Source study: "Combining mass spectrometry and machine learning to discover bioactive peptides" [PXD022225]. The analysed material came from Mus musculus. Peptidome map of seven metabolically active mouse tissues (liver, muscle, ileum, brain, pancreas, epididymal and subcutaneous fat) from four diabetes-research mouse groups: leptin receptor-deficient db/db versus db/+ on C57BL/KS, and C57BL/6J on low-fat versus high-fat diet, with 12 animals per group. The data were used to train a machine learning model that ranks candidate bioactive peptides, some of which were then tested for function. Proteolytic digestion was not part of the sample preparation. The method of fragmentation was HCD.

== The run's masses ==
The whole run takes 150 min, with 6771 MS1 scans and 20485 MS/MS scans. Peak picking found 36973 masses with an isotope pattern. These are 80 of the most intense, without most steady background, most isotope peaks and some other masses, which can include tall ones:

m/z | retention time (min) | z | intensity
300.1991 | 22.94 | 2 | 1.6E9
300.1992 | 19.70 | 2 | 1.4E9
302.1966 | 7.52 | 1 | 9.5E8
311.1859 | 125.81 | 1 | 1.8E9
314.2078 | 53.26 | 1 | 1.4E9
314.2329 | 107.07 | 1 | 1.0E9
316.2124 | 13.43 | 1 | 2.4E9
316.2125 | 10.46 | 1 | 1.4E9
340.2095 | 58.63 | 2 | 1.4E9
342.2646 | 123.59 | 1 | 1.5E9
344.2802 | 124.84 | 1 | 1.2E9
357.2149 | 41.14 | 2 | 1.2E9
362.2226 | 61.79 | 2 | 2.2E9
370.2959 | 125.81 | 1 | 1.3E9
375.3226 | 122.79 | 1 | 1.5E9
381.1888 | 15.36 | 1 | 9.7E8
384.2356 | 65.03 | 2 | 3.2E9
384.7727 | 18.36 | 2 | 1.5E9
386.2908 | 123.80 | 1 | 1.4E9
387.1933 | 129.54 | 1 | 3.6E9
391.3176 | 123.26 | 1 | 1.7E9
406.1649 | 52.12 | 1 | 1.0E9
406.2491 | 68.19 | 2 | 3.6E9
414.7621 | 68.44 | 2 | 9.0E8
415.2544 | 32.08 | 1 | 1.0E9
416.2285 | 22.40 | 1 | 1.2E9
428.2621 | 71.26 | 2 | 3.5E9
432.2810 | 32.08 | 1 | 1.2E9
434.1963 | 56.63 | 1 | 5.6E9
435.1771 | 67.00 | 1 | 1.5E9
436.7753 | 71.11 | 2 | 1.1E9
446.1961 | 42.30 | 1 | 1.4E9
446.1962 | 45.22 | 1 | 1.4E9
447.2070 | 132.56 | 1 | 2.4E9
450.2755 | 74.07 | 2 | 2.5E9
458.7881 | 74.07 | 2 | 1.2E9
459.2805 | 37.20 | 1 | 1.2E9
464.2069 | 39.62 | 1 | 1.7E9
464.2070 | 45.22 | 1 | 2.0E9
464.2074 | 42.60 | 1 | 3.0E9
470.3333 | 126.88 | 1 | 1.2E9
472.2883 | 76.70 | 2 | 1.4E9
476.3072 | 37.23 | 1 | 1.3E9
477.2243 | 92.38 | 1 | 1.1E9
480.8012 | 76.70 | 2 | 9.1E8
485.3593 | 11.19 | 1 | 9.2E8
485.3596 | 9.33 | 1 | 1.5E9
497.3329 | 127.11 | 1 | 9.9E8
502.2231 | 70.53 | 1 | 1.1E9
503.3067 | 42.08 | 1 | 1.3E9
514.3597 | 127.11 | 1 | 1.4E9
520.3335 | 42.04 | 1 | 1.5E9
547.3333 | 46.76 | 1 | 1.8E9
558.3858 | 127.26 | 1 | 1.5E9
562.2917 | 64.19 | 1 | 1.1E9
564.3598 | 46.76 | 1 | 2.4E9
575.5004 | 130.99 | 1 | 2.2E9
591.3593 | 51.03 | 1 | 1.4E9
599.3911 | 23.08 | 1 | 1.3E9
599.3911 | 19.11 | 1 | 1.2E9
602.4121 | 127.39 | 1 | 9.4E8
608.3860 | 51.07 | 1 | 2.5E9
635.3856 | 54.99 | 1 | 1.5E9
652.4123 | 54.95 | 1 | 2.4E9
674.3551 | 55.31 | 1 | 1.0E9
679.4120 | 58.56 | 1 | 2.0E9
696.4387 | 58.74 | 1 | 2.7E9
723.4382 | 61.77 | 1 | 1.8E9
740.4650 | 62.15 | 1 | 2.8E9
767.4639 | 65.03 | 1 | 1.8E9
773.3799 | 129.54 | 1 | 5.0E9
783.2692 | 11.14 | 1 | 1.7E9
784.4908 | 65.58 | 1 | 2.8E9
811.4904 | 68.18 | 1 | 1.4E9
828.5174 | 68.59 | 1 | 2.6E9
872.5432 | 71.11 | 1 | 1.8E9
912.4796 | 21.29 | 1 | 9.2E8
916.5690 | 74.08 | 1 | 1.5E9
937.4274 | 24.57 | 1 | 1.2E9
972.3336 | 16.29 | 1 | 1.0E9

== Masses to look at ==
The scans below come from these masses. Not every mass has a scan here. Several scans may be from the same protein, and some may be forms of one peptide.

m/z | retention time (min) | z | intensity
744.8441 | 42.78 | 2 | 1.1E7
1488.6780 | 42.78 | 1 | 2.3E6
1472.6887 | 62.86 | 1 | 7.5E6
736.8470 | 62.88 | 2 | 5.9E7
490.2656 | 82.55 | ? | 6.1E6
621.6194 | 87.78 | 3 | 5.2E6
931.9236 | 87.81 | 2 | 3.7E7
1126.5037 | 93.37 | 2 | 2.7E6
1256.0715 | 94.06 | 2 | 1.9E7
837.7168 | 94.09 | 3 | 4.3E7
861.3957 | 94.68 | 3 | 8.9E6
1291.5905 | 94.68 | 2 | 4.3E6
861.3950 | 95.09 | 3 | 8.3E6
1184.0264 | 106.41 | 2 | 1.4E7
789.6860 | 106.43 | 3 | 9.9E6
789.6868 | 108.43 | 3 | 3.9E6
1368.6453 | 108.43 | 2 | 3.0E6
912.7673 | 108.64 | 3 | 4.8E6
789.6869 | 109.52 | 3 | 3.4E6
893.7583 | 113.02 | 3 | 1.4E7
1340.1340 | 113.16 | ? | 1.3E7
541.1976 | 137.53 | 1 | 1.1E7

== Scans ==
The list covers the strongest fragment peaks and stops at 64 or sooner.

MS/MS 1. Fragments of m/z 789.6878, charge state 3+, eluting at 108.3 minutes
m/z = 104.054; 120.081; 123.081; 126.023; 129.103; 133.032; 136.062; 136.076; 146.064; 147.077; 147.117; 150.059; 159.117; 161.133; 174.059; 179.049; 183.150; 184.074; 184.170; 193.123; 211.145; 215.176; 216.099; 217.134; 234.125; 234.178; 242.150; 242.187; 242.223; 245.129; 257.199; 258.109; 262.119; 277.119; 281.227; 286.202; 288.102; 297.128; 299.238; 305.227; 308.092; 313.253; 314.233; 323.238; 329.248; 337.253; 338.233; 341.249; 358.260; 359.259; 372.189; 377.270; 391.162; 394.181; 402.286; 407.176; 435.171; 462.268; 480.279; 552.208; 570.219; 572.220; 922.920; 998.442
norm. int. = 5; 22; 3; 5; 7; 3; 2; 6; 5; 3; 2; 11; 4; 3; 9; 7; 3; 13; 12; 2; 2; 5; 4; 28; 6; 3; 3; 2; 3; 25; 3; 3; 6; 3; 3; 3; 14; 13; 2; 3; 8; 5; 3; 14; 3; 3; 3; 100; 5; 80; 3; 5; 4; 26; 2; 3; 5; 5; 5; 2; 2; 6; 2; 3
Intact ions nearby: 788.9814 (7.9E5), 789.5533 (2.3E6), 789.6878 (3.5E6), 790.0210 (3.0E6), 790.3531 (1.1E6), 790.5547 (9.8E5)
Ranking: {"[Acetyl]-MNFSGKYQLQSQENFEPFM": 0.90}
Protein: Fatty acid-binding protein, liver (Fabp1, P12710)
Annotation: 150.059 -> y1 | 297.128 -> y2 | 394.181 -> y3 | 174.059 -> b1 | 288.102 -> b2 | 435.171 -> b3 | 998.442 -> b8 | 922.920 -> b15++ | 146.064 -> a1 | 407.176 -> a3 | 391.162 -> int(ENF) | 104.054 -> M immonium | 120.081 -> F immonium | 136.076 -> Y immonium

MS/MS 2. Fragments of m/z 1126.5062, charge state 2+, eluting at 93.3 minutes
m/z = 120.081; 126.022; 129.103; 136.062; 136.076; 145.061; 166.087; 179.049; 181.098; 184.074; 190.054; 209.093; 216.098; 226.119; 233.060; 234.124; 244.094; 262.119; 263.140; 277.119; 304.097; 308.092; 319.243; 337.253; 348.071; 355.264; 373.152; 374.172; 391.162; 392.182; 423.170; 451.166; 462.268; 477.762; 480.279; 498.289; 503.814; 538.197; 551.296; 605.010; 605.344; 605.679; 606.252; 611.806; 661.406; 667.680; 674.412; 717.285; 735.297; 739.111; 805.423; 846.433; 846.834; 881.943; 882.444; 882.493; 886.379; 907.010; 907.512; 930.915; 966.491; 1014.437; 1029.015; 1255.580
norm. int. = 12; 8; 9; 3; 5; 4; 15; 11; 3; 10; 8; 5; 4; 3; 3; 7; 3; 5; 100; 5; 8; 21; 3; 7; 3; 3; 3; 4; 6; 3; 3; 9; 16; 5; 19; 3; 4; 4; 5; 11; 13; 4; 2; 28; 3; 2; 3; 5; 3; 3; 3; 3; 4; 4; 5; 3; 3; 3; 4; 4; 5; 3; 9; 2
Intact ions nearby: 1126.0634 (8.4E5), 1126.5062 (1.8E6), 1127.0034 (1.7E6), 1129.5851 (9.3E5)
Ranking: {"[Acetyl]-M[Oxidation]NFSGKYQLQSQENFEPF": 0.99}
Protein: Fatty acid-binding protein, liver (Fabp1, P12710)
Annotation: 166.087 -> y1 | 263.140 -> y2 | 392.182 -> y3 | 190.054 -> b1 | 304.097 -> b2 | 451.166 -> b3 | 538.197 -> b4 | 886.379 -> b7 | 1014.437 -> b8 | 1255.580 -> b10 | 930.915 -> b15++ | 374.172 -> y3-H2O | 423.170 -> a3 | 373.152 -> int(ENF-H2O) | 391.162 -> int(ENF) | 120.081 -> F immonium | 136.076 -> Y immonium

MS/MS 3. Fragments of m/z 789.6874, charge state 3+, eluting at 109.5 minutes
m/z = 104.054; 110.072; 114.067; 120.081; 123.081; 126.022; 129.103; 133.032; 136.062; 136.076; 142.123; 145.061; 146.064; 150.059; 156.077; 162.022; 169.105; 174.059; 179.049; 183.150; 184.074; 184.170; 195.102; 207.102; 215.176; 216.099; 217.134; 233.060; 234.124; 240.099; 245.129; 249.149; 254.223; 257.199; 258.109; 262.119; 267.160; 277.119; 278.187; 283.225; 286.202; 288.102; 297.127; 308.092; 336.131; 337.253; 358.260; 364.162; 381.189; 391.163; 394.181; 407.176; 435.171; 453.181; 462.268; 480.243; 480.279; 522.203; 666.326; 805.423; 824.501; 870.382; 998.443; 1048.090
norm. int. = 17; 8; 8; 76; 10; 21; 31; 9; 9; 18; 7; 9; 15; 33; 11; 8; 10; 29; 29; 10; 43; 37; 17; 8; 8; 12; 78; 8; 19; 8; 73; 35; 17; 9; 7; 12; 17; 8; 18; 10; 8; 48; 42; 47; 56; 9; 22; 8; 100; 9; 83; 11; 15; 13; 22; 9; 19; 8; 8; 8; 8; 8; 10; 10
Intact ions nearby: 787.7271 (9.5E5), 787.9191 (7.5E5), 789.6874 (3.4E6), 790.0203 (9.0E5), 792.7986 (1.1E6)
The same precursor as scan 1. Shared peaks include that scan's b1, b2, b3, b8, y1, y2 and y3.
Ranking: {"[Acetyl]-MNFSGKYQLQSQENFEPFM": 0.99}
Protein: Fatty acid-binding protein, liver (Fabp1, P12710)
Annotation: 150.059 -> y1 | 297.127 -> y2 | 394.181 -> y3 | 174.059 -> b1 | 288.102 -> b2 | 435.171 -> b3 | 522.203 -> b4 | 870.382 -> b7 | 998.443 -> b8 | 146.064 -> a1 | 407.176 -> a3 | 391.163 -> int(ENF) | 104.054 -> M immonium | 120.081 -> F immonium | 136.076 -> Y immonium

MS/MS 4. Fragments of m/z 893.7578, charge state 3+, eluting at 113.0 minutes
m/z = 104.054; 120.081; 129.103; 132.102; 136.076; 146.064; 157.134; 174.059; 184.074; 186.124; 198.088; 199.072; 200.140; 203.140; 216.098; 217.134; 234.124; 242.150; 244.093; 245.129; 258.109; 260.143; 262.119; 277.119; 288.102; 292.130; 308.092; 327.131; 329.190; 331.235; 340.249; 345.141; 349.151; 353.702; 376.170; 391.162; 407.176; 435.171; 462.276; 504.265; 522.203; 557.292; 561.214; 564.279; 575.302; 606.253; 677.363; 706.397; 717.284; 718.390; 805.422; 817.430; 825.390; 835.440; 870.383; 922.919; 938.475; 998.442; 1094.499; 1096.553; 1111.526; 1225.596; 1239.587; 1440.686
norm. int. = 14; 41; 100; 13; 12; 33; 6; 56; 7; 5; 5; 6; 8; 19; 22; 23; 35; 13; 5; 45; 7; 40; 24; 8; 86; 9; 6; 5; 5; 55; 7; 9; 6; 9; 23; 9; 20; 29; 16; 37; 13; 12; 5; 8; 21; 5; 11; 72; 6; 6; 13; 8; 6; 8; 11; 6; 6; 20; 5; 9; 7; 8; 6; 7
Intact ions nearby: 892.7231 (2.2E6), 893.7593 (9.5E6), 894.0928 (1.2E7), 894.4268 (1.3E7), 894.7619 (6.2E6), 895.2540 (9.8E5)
Relative to scan 1, the neutral mass is about 312.21 Da heavier. Recurring here: scan 1's b1, b2, b3, b8 and b15++. Shifted by that mass: that scan's y1 to 462.276 (y4 here), y3 to 706.397 (y6 here).
Ranking: {"[Acetyl]-MNFSGKYQLQSQENFEPFMKAI": 0.99}
Protein: Fatty acid-binding protein, liver (Fabp1, P12710)
Annotation: 132.102 -> y1 | 203.140 -> y2 | 331.235 -> y3 | 462.276 -> y4 | 706.397 -> y6 | 353.702 -> y6++ | 835.440 -> y7 | 1096.553 -> y9 | 1225.596 -> y10 | 1440.686 -> y12 | 174.059 -> b1 | 288.102 -> b2 | 435.171 -> b3 | 522.203 -> b4 | 870.383 -> b7 | 998.442 -> b8 | 1111.526 -> b9 | 1239.587 -> b10 | 922.919 -> b15++ | 817.430 -> y7-H2O | 561.214 -> b5-H2O | 1094.499 -> b9-NH3 | 146.064 -> a1 | 407.176 -> a3 | 186.124 -> int(GK) | 198.088 -> int(QS-H2O) | 200.140 -> int(KA) | 216.098 -> int(QS) | 217.134 -> int(PF-CO) | 234.124 -> int(NF-CO) | 242.150 -> int(QL) | 244.093 -> int(EN) | 245.129 -> int(PF) | 258.109 -> int(QE) | 260.143 -> int(MK) | 262.119 -> int(NF) | 277.119 -> int(FE) | 292.130 -> int(YQ) | 327.131 -> int(SQE-H2O) | 345.141 -> int(SQE) | 349.151 -> int(NFS) | 376.170 -> int(PFM) | 391.162 -> int(ENF) | 504.265 -> int(PFMK) | 575.302 -> int(PFMKA) | 104.054 -> M immonium | 120.081 -> F immonium | 136.076 -> Y immonium

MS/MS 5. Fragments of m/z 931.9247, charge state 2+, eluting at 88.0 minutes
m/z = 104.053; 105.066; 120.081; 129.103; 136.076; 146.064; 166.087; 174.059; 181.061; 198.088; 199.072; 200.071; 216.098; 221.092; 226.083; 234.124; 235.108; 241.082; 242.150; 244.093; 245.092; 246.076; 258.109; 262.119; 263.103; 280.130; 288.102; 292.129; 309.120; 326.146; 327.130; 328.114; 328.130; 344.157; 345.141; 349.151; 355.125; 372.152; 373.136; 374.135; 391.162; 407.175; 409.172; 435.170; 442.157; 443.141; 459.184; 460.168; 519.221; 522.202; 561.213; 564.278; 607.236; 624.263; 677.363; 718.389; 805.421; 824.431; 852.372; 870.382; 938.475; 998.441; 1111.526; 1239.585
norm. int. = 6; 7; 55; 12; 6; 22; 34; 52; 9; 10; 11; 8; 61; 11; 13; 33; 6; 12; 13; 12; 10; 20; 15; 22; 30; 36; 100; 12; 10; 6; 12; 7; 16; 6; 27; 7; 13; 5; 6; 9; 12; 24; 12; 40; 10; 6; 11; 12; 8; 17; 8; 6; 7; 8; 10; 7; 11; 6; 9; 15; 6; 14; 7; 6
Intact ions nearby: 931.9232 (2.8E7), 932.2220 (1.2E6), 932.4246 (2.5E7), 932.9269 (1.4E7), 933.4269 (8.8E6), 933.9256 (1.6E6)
Relative to scan 3, the neutral mass is about 504.21 Da lighter. Shared peaks include scan 3's b1, b2, b3, b4, b7 and b8.
Ranking: {"[Acetyl]-MNFSGKYQLQSQENF": 0.99}
Protein: Fatty acid-binding protein, liver (Fabp1, P12710)
Annotation: 166.087 -> y1 | 280.130 -> y2 | 409.172 -> y3 | 624.263 -> y5 | 174.059 -> b1 | 288.102 -> b2 | 435.170 -> b3 | 522.202 -> b4 | 870.382 -> b7 | 998.441 -> b8 | 1111.526 -> b9 | 1239.585 -> b10 | 262.119 -> y2-H2O | 263.103 -> y2-NH3 | 391.162 -> y3-H2O | 519.221 -> y4-H2O | 607.236 -> y5-NH3 | 561.213 -> b5-H2O | 852.372 -> b7-H2O | 146.064 -> a1 | 407.175 -> a3 | 198.088 -> int(QS-H2O) | 216.098 -> int(QS) | 226.083 -> int(EN-H2O) | 235.108 -> int(FS) | 242.150 -> int(QL) | 244.093 -> int(EN) | 258.109 -> int(QE) | 292.129 -> int(YQ) | 326.146 -> int(QSQ-H2O) | 327.130 -> int(SQE-H2O) | 344.157 -> int(QSQ) | 345.141 -> int(SQE) | 349.151 -> int(NFS) | 372.152 -> int(QEN) | 459.184 -> int(SQEN) | 104.053 -> M immonium | 120.081 -> F immonium | 136.076 -> Y immonium

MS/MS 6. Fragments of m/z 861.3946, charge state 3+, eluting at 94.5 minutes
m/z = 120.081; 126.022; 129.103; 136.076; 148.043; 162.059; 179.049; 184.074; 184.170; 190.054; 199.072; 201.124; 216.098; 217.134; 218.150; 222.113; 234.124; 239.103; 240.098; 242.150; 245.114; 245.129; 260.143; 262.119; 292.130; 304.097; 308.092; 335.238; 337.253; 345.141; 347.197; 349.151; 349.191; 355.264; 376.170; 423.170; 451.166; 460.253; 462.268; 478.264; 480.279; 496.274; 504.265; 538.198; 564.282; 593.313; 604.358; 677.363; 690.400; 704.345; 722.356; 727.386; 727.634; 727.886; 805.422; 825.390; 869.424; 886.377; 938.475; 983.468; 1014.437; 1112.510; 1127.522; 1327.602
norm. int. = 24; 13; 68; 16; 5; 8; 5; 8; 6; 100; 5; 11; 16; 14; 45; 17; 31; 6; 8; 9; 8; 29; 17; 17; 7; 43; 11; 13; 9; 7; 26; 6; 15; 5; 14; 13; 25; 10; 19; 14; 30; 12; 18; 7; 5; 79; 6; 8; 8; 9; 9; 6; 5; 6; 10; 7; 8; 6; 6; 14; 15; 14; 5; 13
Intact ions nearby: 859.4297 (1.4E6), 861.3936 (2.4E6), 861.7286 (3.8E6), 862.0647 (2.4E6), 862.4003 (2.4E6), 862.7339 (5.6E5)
Relative to scan 2, the neutral mass is about 330.16 Da heavier. The peaks in common include scan 2's b1, b2, b3, b4, b7 and b8. Shifted by that mass: scan 2's y2 to 593.313 (y5 here), y3 to 722.356 (y6 here).
Ranking: {"[Acetyl]-M[Oxidation]NFSGKYQLQSQENFEPFMKA": 0.99}
Protein: Fatty acid-binding protein, liver (Fabp1, P12710)
Annotation: 218.150 -> y2 | 349.191 -> y3 | 593.313 -> y5 | 722.356 -> y6 | 869.424 -> y7 | 983.468 -> y8 | 1112.510 -> y9 | 1327.602 -> y11 | 190.054 -> b1 | 304.097 -> b2 | 451.166 -> b3 | 538.198 -> b4 | 886.377 -> b7 | 1014.437 -> b8 | 1127.522 -> b9 | 201.124 -> y2-NH3 | 704.345 -> y6-H2O | 240.098 -> b2-CH4SO | 162.059 -> a1 | 423.170 -> a3 | 216.098 -> int(QS) | 217.134 -> int(PF-CO) | 234.124 -> int(NF-CO) | 242.150 -> int(QL) | 245.129 -> int(PF) | 260.143 -> int(MK) | 262.119 -> int(NF) | 292.130 -> int(YQ) | 345.141 -> int(SQE) | 349.151 -> int(NFS) | 376.170 -> int(PFM) | 504.265 -> int(PFMK) | 120.081 -> F immonium | 136.076 -> Y immonium

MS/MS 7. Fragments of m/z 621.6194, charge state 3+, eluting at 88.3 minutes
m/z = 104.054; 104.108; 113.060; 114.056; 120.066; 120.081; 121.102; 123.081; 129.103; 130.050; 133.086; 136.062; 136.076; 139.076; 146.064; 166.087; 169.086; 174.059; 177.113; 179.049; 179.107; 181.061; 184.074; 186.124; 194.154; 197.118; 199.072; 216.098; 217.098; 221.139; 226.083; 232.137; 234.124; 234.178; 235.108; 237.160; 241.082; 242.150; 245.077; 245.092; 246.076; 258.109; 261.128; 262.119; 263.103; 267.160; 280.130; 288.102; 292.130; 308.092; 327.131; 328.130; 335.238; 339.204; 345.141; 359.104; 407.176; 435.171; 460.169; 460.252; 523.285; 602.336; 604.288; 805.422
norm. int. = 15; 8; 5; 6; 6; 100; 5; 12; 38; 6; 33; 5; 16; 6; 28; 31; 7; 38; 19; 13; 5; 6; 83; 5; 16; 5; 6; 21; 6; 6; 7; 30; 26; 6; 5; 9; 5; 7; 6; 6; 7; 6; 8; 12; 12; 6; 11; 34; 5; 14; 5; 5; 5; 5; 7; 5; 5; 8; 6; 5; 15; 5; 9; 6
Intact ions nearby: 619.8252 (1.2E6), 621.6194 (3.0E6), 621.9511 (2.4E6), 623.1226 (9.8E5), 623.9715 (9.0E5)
Same neutral mass as scan 5, at another charge and at about the same time. Shared peaks include that scan's b1, b2, b3, y1 and y2.
Ranking: {"[Acetyl]-MNFSGKYQLQSQENF": 0.90}
Protein: Fatty acid-binding protein, liver (Fabp1, P12710)
Annotation: 166.087 -> y1 | 280.130 -> y2 | 174.059 -> b1 | 288.102 -> b2 | 435.171 -> b3 | 262.119 -> y2-H2O | 263.103 -> y2-NH3 | 146.064 -> a1 | 407.176 -> a3 | 292.130 -> int(FSG) | 327.131 -> int(SQE-H2O) | 345.141 -> int(SQE) | 104.054 -> M immonium | 120.081 -> F immonium | 136.076 -> Y immonium

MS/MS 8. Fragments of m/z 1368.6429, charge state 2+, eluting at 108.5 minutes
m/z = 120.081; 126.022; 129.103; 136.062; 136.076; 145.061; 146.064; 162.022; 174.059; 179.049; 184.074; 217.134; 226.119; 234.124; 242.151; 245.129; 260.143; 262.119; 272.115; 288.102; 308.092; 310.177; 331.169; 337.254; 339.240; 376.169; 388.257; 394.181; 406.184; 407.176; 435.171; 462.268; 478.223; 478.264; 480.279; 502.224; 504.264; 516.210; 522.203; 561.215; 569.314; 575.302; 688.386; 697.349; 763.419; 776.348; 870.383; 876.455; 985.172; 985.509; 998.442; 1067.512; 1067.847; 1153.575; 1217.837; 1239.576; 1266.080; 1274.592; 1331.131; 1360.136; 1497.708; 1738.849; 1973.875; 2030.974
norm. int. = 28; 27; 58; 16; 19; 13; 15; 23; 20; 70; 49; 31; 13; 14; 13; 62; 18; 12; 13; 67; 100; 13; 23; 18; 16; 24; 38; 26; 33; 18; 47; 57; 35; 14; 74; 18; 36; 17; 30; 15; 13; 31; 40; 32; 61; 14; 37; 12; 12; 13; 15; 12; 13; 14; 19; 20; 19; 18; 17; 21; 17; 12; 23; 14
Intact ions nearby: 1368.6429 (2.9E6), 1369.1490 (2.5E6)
Against scan 4, the neutral mass is about 57.02 Da heavier. Shared peaks include that scan's b1, b2, b3, b4, b7, b8 and b10. Moved by the same mass: scan 4's y3 to 388.257 (y4 here), y6 to 763.419 (y7 here), y9 to 1153.575 (y10 here), y12 to 1497.708 (y13 here).
Ranking: {"[Acetyl]-MNFSGKYQLQSQENFEPFMKAIG": 0.99}
Protein: Fatty acid-binding protein, liver (Fabp1, P12710)
Annotation: 388.257 -> y4 | 763.419 -> y7 | 1153.575 -> y10 | 1497.708 -> y13 | 1738.849 -> y15 | 174.059 -> b1 | 288.102 -> b2 | 435.171 -> b3 | 522.203 -> b4 | 870.383 -> b7 | 998.442 -> b8 | 1239.576 -> b10 | 1973.875 -> b16 | 1274.592 -> b21++ | 1331.131 -> b22++ | 242.151 -> y3-H2O | 561.215 -> b5-H2O | 1266.080 -> b21-NH3++ | 146.064 -> a1 | 407.176 -> a3 | 1360.136 -> p-NH3++ | 376.169 -> int(PFM) | 504.264 -> int(PFMK) | 575.302 -> int(PFMKA) | 688.386 -> int(PFMKAI) | 120.081 -> F immonium | 136.076 -> Y immonium

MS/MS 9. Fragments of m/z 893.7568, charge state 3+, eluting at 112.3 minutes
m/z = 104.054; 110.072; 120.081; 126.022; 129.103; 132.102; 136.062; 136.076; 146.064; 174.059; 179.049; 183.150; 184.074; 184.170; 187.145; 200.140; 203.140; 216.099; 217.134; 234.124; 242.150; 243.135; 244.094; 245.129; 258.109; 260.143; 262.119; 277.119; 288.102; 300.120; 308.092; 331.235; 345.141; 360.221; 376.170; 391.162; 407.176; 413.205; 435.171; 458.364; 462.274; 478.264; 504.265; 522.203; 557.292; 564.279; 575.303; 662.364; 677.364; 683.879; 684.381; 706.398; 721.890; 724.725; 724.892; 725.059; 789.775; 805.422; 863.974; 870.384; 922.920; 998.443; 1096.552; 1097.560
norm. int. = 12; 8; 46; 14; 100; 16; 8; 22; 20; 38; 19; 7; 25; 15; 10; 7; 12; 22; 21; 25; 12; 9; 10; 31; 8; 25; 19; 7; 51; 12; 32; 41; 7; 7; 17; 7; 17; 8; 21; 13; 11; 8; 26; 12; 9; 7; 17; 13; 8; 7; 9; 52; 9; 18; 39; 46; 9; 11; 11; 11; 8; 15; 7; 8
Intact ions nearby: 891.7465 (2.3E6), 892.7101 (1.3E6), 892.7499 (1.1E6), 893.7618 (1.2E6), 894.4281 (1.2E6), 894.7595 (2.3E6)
Same precursor as scan 4. Recurring here: scan 4's b8, b15++, y1, y2, y3, y4, y6 and y9.
Ranking: {"[Acetyl]-MNFSGKYQLQSQENFEPFMKAI": 0.99}
Protein: Fatty acid-binding protein, liver (Fabp1, P12710)
Annotation: 132.102 -> y1 | 203.140 -> y2 | 331.235 -> y3 | 462.274 -> y4 | 706.398 -> y6 | 1096.552 -> y9 | 174.059 -> b1 | 288.102 -> b2 | 435.171 -> b3 | 522.203 -> b4 | 870.384 -> b7 | 998.443 -> b8 | 922.920 -> b15++ | 146.064 -> a1 | 407.176 -> a3 | 345.141 -> int(SQE) | 376.170 -> int(PFM) | 391.162 -> int(ENF) | 504.265 -> int(PFMK) | 575.303 -> int(PFMKA) | 104.054 -> M immonium | 120.081 -> F immonium | 136.076 -> Y immonium | 1097.560 -> y9 isotope

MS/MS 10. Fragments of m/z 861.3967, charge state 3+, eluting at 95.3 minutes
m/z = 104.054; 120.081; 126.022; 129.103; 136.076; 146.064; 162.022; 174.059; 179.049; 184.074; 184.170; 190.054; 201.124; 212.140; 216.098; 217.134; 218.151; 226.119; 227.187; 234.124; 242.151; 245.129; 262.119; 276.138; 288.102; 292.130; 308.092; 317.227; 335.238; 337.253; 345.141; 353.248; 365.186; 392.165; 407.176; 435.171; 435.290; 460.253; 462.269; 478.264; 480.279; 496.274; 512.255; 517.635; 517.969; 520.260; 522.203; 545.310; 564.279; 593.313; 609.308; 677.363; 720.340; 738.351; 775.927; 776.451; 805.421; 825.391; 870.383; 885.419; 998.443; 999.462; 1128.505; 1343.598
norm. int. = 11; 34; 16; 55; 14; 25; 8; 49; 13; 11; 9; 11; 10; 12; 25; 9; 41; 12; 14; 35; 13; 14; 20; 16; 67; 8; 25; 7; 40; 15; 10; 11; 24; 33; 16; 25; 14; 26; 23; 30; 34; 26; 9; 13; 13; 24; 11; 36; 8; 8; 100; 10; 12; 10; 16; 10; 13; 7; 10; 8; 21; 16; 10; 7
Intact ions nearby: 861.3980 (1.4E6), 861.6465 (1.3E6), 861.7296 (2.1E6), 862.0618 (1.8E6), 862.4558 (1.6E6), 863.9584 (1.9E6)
Against scan 9, the neutral mass is about 97.08 Da lighter. Recurring here: that scan's b1, b2, b3, b4, b7 and b8. Shifted by that mass: scan 9's y4 to 365.186 (y3 here), y6 to 609.308 (y5 here), y9 to 999.462 (y8 here).
Ranking: {"[Acetyl]-MNFSGKYQLQSQENFEPFM[Oxidation]KA": 0.99}
Protein: Fatty acid-binding protein, liver (Fabp1, P12710)
Annotation: 218.151 -> y2 | 365.186 -> y3 | 512.255 -> y4 | 609.308 -> y5 | 738.351 -> y6 | 885.419 -> y7 | 999.462 -> y8 | 1128.505 -> y9 | 1343.598 -> y11 | 174.059 -> b1 | 288.102 -> b2 | 435.171 -> b3 | 522.203 -> b4 | 870.383 -> b7 | 998.443 -> b8 | 201.124 -> y2-NH3 | 545.310 -> y5-CH4SO | 720.340 -> y6-H2O | 146.064 -> a1 | 407.176 -> a3 | 216.098 -> int(QS) | 217.134 -> int(PF-CO) | 234.124 -> int(NF-CO) | 242.151 -> int(QL) | 245.129 -> int(PF) | 262.119 -> int(NF) | 276.138 -> int(M[Oxidation]K) | 292.130 -> int(YQ) | 345.141 -> int(SQE) | 392.165 -> int(PFM[Oxidation]) | 520.260 -> int(PFM[Oxidation]K) | 104.054 -> M immonium | 120.081 -> F immonium | 136.076 -> Y immonium

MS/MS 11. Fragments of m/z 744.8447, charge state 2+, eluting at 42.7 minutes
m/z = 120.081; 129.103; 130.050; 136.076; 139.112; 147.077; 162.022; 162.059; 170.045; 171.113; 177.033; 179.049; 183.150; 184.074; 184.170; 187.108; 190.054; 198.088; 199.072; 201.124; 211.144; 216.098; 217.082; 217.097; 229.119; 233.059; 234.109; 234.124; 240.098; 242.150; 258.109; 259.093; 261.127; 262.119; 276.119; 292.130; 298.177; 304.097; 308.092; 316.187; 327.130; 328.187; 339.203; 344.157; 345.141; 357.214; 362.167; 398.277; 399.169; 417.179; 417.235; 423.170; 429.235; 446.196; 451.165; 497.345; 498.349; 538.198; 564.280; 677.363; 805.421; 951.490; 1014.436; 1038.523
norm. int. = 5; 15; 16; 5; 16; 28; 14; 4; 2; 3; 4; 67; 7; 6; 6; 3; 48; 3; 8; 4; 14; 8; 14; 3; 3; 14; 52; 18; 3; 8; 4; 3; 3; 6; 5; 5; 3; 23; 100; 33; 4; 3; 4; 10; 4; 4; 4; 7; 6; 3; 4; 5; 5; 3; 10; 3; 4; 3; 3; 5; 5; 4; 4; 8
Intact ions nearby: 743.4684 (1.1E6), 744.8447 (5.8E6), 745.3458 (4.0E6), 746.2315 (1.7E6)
Compared with scan 2, the neutral mass is about 763.32 Da lighter. Shared peaks include scan 2's b1, b2, b3, b4 and b8.
Ranking: {"[Acetyl]-M[Oxidation]NFSGKYQLQSQ": 0.99}
Protein: Fatty acid-binding protein, liver (Fabp1, P12710)
Annotation: 147.077 -> y1 | 234.109 -> y2 | 362.167 -> y3 | 951.490 -> y8 | 1038.523 -> y9 | 190.054 -> b1 | 304.097 -> b2 | 451.165 -> b3 | 538.198 -> b4 | 1014.436 -> b8 | 130.050 -> y1-NH3 | 216.098 -> y2-H2O | 217.082 -> y2-NH3 | 344.157 -> y3-H2O | 345.141 -> y3-NH3 | 240.098 -> b2-CH4SO | 162.059 -> a1 | 423.170 -> a3 | 292.130 -> int(FSG) | 120.081 -> F immonium | 136.076 -> Y immonium

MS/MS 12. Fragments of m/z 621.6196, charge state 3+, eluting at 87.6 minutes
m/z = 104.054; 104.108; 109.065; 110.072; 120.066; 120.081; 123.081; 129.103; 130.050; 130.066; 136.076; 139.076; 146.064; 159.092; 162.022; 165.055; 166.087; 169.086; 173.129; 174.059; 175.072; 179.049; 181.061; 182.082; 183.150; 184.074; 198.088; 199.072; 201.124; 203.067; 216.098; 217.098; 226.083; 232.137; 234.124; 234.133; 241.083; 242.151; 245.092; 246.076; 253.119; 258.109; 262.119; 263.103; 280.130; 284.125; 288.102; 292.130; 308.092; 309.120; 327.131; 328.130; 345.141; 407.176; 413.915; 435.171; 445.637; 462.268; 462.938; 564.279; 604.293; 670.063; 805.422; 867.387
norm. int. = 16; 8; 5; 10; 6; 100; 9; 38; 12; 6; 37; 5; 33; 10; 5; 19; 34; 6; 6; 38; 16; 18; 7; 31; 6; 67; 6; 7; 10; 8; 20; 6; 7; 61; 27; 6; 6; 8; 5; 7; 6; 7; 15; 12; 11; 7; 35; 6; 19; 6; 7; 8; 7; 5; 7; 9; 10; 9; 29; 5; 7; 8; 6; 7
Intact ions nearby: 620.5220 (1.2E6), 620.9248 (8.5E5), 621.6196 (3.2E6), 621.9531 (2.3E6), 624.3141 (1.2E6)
The same precursor as scan 7. The peaks in common include scan 7's b1, b2, b3, y1 and y2.
Ranking: {"[Acetyl]-MNFSGKYQLQSQENF": 0.90}
Protein: Fatty acid-binding protein, liver (Fabp1, P12710)
Annotation: 166.087 -> y1 | 280.130 -> y2 | 174.059 -> b1 | 288.102 -> b2 | 435.171 -> b3 | 262.119 -> y2-H2O | 263.103 -> y2-NH3 | 146.064 -> a1 | 407.176 -> a3 | 292.130 -> int(FSG) | 327.131 -> int(SQE-H2O) | 345.141 -> int(SQE) | 104.054 -> M immonium | 120.081 -> F immonium | 136.076 -> Y immonium

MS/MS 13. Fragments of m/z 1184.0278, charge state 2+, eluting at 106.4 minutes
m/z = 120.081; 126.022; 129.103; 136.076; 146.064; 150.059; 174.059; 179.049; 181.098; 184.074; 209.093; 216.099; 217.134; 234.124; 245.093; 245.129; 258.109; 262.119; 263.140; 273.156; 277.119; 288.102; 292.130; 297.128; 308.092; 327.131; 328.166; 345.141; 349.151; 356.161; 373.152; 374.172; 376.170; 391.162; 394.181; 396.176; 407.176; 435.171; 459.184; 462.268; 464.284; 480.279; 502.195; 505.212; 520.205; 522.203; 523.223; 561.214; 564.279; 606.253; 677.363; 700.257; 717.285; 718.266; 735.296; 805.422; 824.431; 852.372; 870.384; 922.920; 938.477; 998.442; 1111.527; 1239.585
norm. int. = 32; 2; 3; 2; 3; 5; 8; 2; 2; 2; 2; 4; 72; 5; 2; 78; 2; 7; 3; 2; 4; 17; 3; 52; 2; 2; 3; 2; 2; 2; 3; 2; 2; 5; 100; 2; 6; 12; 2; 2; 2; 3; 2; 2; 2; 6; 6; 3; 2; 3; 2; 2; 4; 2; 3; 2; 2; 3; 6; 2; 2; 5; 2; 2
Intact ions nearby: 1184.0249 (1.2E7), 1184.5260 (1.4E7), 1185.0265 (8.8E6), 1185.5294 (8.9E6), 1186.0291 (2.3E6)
Same neutral mass as scan 1, at another charge, but 2 min earlier. Recurring here: that scan's b1, b2, b3, b8, b15++, y1, y2 and y3.
Ranking: {"[Acetyl]-MNFSGKYQLQSQENFEPFM": 0.99}
Protein: Fatty acid-binding protein, liver (Fabp1, P12710)
Annotation: 150.059 -> y1 | 297.128 -> y2 | 394.181 -> y3 | 523.223 -> y4 | 174.059 -> b1 | 288.102 -> b2 | 435.171 -> b3 | 522.203 -> b4 | 870.384 -> b7 | 998.442 -> b8 | 1111.527 -> b9 | 1239.585 -> b10 | 922.920 -> b15++ | 376.170 -> y3-H2O | 505.212 -> y4-H2O | 561.214 -> b5-H2O | 852.372 -> b7-H2O | 146.064 -> a1 | 407.176 -> a3 | 216.099 -> int(QS) | 217.134 -> int(PF-CO) | 234.124 -> int(NF-CO) | 245.129 -> int(PF) | 258.109 -> int(QE) | 262.119 -> int(NF) | 273.156 -> int(SGK) | 277.119 -> int(FE) | 292.130 -> int(YQ) | 327.131 -> int(SQE-H2O) | 345.141 -> int(SQE) | 349.151 -> int(NFS) | 356.161 -> int(FEP-H2O) | 373.152 -> int(ENF-H2O) | 374.172 -> int(FEP) | 391.162 -> int(ENF) | 459.184 -> int(SQEN) | 520.205 -> int(ENFE) | 120.081 -> F immonium | 136.076 -> Y immonium

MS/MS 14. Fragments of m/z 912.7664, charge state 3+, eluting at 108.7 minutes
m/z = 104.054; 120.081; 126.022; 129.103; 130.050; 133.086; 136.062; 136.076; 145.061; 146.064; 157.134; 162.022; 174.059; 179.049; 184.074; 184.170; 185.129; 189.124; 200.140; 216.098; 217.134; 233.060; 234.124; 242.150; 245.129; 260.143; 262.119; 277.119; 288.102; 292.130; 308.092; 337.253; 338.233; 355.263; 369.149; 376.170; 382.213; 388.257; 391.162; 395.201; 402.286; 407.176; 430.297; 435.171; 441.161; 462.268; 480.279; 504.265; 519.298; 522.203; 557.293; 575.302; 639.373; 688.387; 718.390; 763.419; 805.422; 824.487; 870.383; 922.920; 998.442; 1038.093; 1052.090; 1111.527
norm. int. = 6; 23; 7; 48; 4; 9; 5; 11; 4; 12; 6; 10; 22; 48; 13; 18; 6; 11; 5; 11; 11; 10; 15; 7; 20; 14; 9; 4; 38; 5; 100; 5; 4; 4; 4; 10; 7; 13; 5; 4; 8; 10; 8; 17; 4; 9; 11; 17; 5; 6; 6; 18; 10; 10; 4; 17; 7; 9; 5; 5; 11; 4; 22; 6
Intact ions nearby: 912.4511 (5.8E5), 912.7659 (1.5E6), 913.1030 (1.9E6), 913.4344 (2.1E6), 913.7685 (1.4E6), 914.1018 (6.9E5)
The same neutral mass as scan 8, at another charge and at about the same time. Recurring here: that scan's b1, b2, b3, b4, b7, b8, y4 and y7.
Ranking: {"[Acetyl]-MNFSGKYQLQSQENFEPFMKAIG": 0.99}
Protein: Fatty acid-binding protein, liver (Fabp1, P12710)
Annotation: 189.124 -> y2 | 388.257 -> y4 | 519.298 -> y5 | 763.419 -> y7 | 382.213 -> y7++ | 174.059 -> b1 | 288.102 -> b2 | 435.171 -> b3 | 522.203 -> b4 | 870.383 -> b7 | 998.442 -> b8 | 1111.527 -> b9 | 922.920 -> b15++ | 242.150 -> y3-H2O | 146.064 -> a1 | 407.176 -> a3 | 292.130 -> int(FSG) | 376.170 -> int(PFM) | 391.162 -> int(ENF) | 504.265 -> int(PFMK) | 575.302 -> int(PFMKA) | 688.387 -> int(PFMKAI) | 104.054 -> M immonium | 120.081 -> F immonium | 136.076 -> Y immonium

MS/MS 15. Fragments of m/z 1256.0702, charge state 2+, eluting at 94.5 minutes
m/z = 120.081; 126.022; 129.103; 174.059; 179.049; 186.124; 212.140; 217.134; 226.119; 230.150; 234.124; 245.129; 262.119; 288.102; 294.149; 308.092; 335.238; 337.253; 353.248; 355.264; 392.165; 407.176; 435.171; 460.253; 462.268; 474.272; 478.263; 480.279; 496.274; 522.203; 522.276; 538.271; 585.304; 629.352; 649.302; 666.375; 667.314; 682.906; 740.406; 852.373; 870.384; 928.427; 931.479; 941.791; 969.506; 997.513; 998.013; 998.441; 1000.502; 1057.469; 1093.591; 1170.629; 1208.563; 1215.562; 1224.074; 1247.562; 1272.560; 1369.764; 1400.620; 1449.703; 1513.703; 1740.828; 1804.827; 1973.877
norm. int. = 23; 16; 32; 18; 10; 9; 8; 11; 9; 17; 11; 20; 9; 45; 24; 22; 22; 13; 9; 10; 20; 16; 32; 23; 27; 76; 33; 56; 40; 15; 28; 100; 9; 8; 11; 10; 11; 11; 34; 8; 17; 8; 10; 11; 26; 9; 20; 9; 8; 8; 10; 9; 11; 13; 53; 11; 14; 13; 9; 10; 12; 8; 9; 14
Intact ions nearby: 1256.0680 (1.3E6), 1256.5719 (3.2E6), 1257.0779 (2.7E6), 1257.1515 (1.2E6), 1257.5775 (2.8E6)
Relative to scan 10, the neutral mass is about 71.04 Da lighter. Recurring here: scan 10's b1, b2, b3, b4, b7 and b8. Moved by the same mass: that scan's y3 to 294.149 (y2 here), y5 to 538.271 (y4 here), y6 to 667.314 (y5 here), y8 to 928.427 (y7 here), y9 to 1057.469 (y8 here).
Ranking: {"[Acetyl]-MNFSGKYQLQSQENFEPFM[Oxidation]K": 0.99}
Protein: Fatty acid-binding protein, liver (Fabp1, P12710)
Annotation: 294.149 -> y2 | 538.271 -> y4 | 667.314 -> y5 | 928.427 -> y7 | 1057.469 -> y8 | 1272.560 -> y10 | 1400.620 -> y11 | 1513.703 -> y12 | 1804.827 -> y14 | 174.059 -> b1 | 288.102 -> b2 | 435.171 -> b3 | 522.203 -> b4 | 870.384 -> b7 | 998.441 -> b8 | 1973.877 -> b16 | 129.103 -> y1-H2O | 230.150 -> y2-CH4SO | 474.272 -> y4-CH4SO | 649.302 -> y5-H2O | 1208.563 -> y10-CH4SO | 1449.703 -> y12-CH4SO | 1740.828 -> y14-CH4SO | 852.373 -> b7-H2O | 407.176 -> a3 | 1224.074 -> p-CH4SO++ | 1247.562 -> p-NH3++ | 392.165 -> int(PFM[Oxidation]) | 120.081 -> F immonium

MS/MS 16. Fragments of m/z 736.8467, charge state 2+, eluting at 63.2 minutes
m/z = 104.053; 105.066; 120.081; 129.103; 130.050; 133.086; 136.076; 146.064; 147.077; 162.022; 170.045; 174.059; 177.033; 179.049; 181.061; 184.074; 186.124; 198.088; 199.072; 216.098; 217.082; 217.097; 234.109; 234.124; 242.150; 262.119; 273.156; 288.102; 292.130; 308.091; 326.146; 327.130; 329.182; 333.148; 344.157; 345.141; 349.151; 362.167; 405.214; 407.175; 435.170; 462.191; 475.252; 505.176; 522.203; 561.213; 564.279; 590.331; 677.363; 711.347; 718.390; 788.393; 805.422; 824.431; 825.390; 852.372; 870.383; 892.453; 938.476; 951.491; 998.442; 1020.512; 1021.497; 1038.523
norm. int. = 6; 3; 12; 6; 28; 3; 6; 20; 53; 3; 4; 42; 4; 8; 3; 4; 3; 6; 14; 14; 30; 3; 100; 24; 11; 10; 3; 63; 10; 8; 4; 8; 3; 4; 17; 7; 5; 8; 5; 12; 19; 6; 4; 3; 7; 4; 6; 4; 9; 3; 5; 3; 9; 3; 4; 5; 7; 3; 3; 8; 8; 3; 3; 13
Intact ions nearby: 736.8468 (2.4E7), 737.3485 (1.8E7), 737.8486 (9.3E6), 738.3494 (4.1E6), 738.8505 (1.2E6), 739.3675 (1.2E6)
Against scan 11, the neutral mass is about 16.00 Da lighter. The peaks in common include scan 11's y1, y2, y3, y8 and y9. Moved by the same mass: scan 11's b1 to 174.059, b2 to 288.102, b3 to 435.170, b4 to 522.203, b8 to 998.442.
Ranking: {"[Acetyl]-MNFSGKYQLQSQ": 0.99}
Protein: Fatty acid-binding protein, liver (Fabp1, P12710)
Annotation: 147.077 -> y1 | 234.109 -> y2 | 362.167 -> y3 | 475.252 -> y4 | 951.491 -> y8 | 1038.523 -> y9 | 174.059 -> b1 | 288.102 -> b2 | 435.170 -> b3 | 522.203 -> b4 | 870.383 -> b7 | 998.442 -> b8 | 130.050 -> y1-NH3 | 216.098 -> y2-H2O | 217.082 -> y2-NH3 | 344.157 -> y3-H2O | 345.141 -> y3-NH3 | 1020.512 -> y9-H2O | 1021.497 -> y9-NH3 | 505.176 -> b4-NH3 | 561.213 -> b5-H2O | 852.372 -> b7-H2O | 146.064 -> a1 | 407.175 -> a3 | 186.124 -> int(GK) | 234.124 -> int(NF-CO) | 242.150 -> int(QL) | 262.119 -> int(NF) | 273.156 -> int(SGK) | 292.130 -> int(YQ) | 329.182 -> int(LQS) | 349.151 -> int(NFS) | 405.214 -> int(YQL) | 104.053 -> M immonium | 120.081 -> F immonium | 136.076 -> Y immonium

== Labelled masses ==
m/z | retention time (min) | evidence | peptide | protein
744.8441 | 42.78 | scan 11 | [Acetyl]-M[Oxidation]NFSGKYQLQSQ | Fabp1
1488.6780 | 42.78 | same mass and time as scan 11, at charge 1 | [Acetyl]-M[Oxidation]NFSGKYQLQSQ | Fabp1
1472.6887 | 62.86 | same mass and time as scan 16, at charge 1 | [Acetyl]-MNFSGKYQLQSQ | Fabp1
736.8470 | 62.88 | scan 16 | [Acetyl]-MNFSGKYQLQSQ | Fabp1
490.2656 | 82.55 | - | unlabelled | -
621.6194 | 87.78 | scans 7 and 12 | [Acetyl]-MNFSGKYQLQSQENF | Fabp1
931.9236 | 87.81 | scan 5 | [Acetyl]-MNFSGKYQLQSQENF | Fabp1
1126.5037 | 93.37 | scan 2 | [Acetyl]-M[Oxidation]NFSGKYQLQSQENFEPF | Fabp1
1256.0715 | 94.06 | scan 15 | [Acetyl]-MNFSGKYQLQSQENFEPFM[Oxidation]K | Fabp1
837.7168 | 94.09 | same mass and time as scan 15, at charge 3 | [Acetyl]-MNFSGKYQLQSQENFEPFM[Oxidation]K | Fabp1
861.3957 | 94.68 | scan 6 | [Acetyl]-M[Oxidation]NFSGKYQLQSQENFEPFMKA | Fabp1
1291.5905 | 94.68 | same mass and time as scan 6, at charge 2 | [Acetyl]-M[Oxidation]NFSGKYQLQSQENFEPFMKA | Fabp1
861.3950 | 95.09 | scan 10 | [Acetyl]-MNFSGKYQLQSQENFEPFM[Oxidation]KA | Fabp1
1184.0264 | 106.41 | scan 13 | [Acetyl]-MNFSGKYQLQSQENFEPFM | Fabp1
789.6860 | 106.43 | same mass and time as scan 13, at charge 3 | [Acetyl]-MNFSGKYQLQSQENFEPFM | Fabp1
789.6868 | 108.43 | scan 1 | [Acetyl]-MNFSGKYQLQSQENFEPFM | Fabp1
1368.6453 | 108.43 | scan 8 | [Acetyl]-MNFSGKYQLQSQENFEPFMKAIG | Fabp1
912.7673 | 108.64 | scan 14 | [Acetyl]-MNFSGKYQLQSQENFEPFMKAIG | Fabp1
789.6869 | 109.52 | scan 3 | [Acetyl]-MNFSGKYQLQSQENFEPFM | Fabp1
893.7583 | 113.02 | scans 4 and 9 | [Acetyl]-MNFSGKYQLQSQENFEPFMKAI | Fabp1
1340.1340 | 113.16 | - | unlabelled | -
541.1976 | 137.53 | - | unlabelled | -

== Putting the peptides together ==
- Scans 1, 2, 3, 4, 5, 6, 7, 8, 9, 10, 11, 12, 13, 14, 15 and 16: 8 peptides of Fatty acid-binding protein, liver (Fabp1, P12710). These scans cover residues 1-23 of its 127 residues.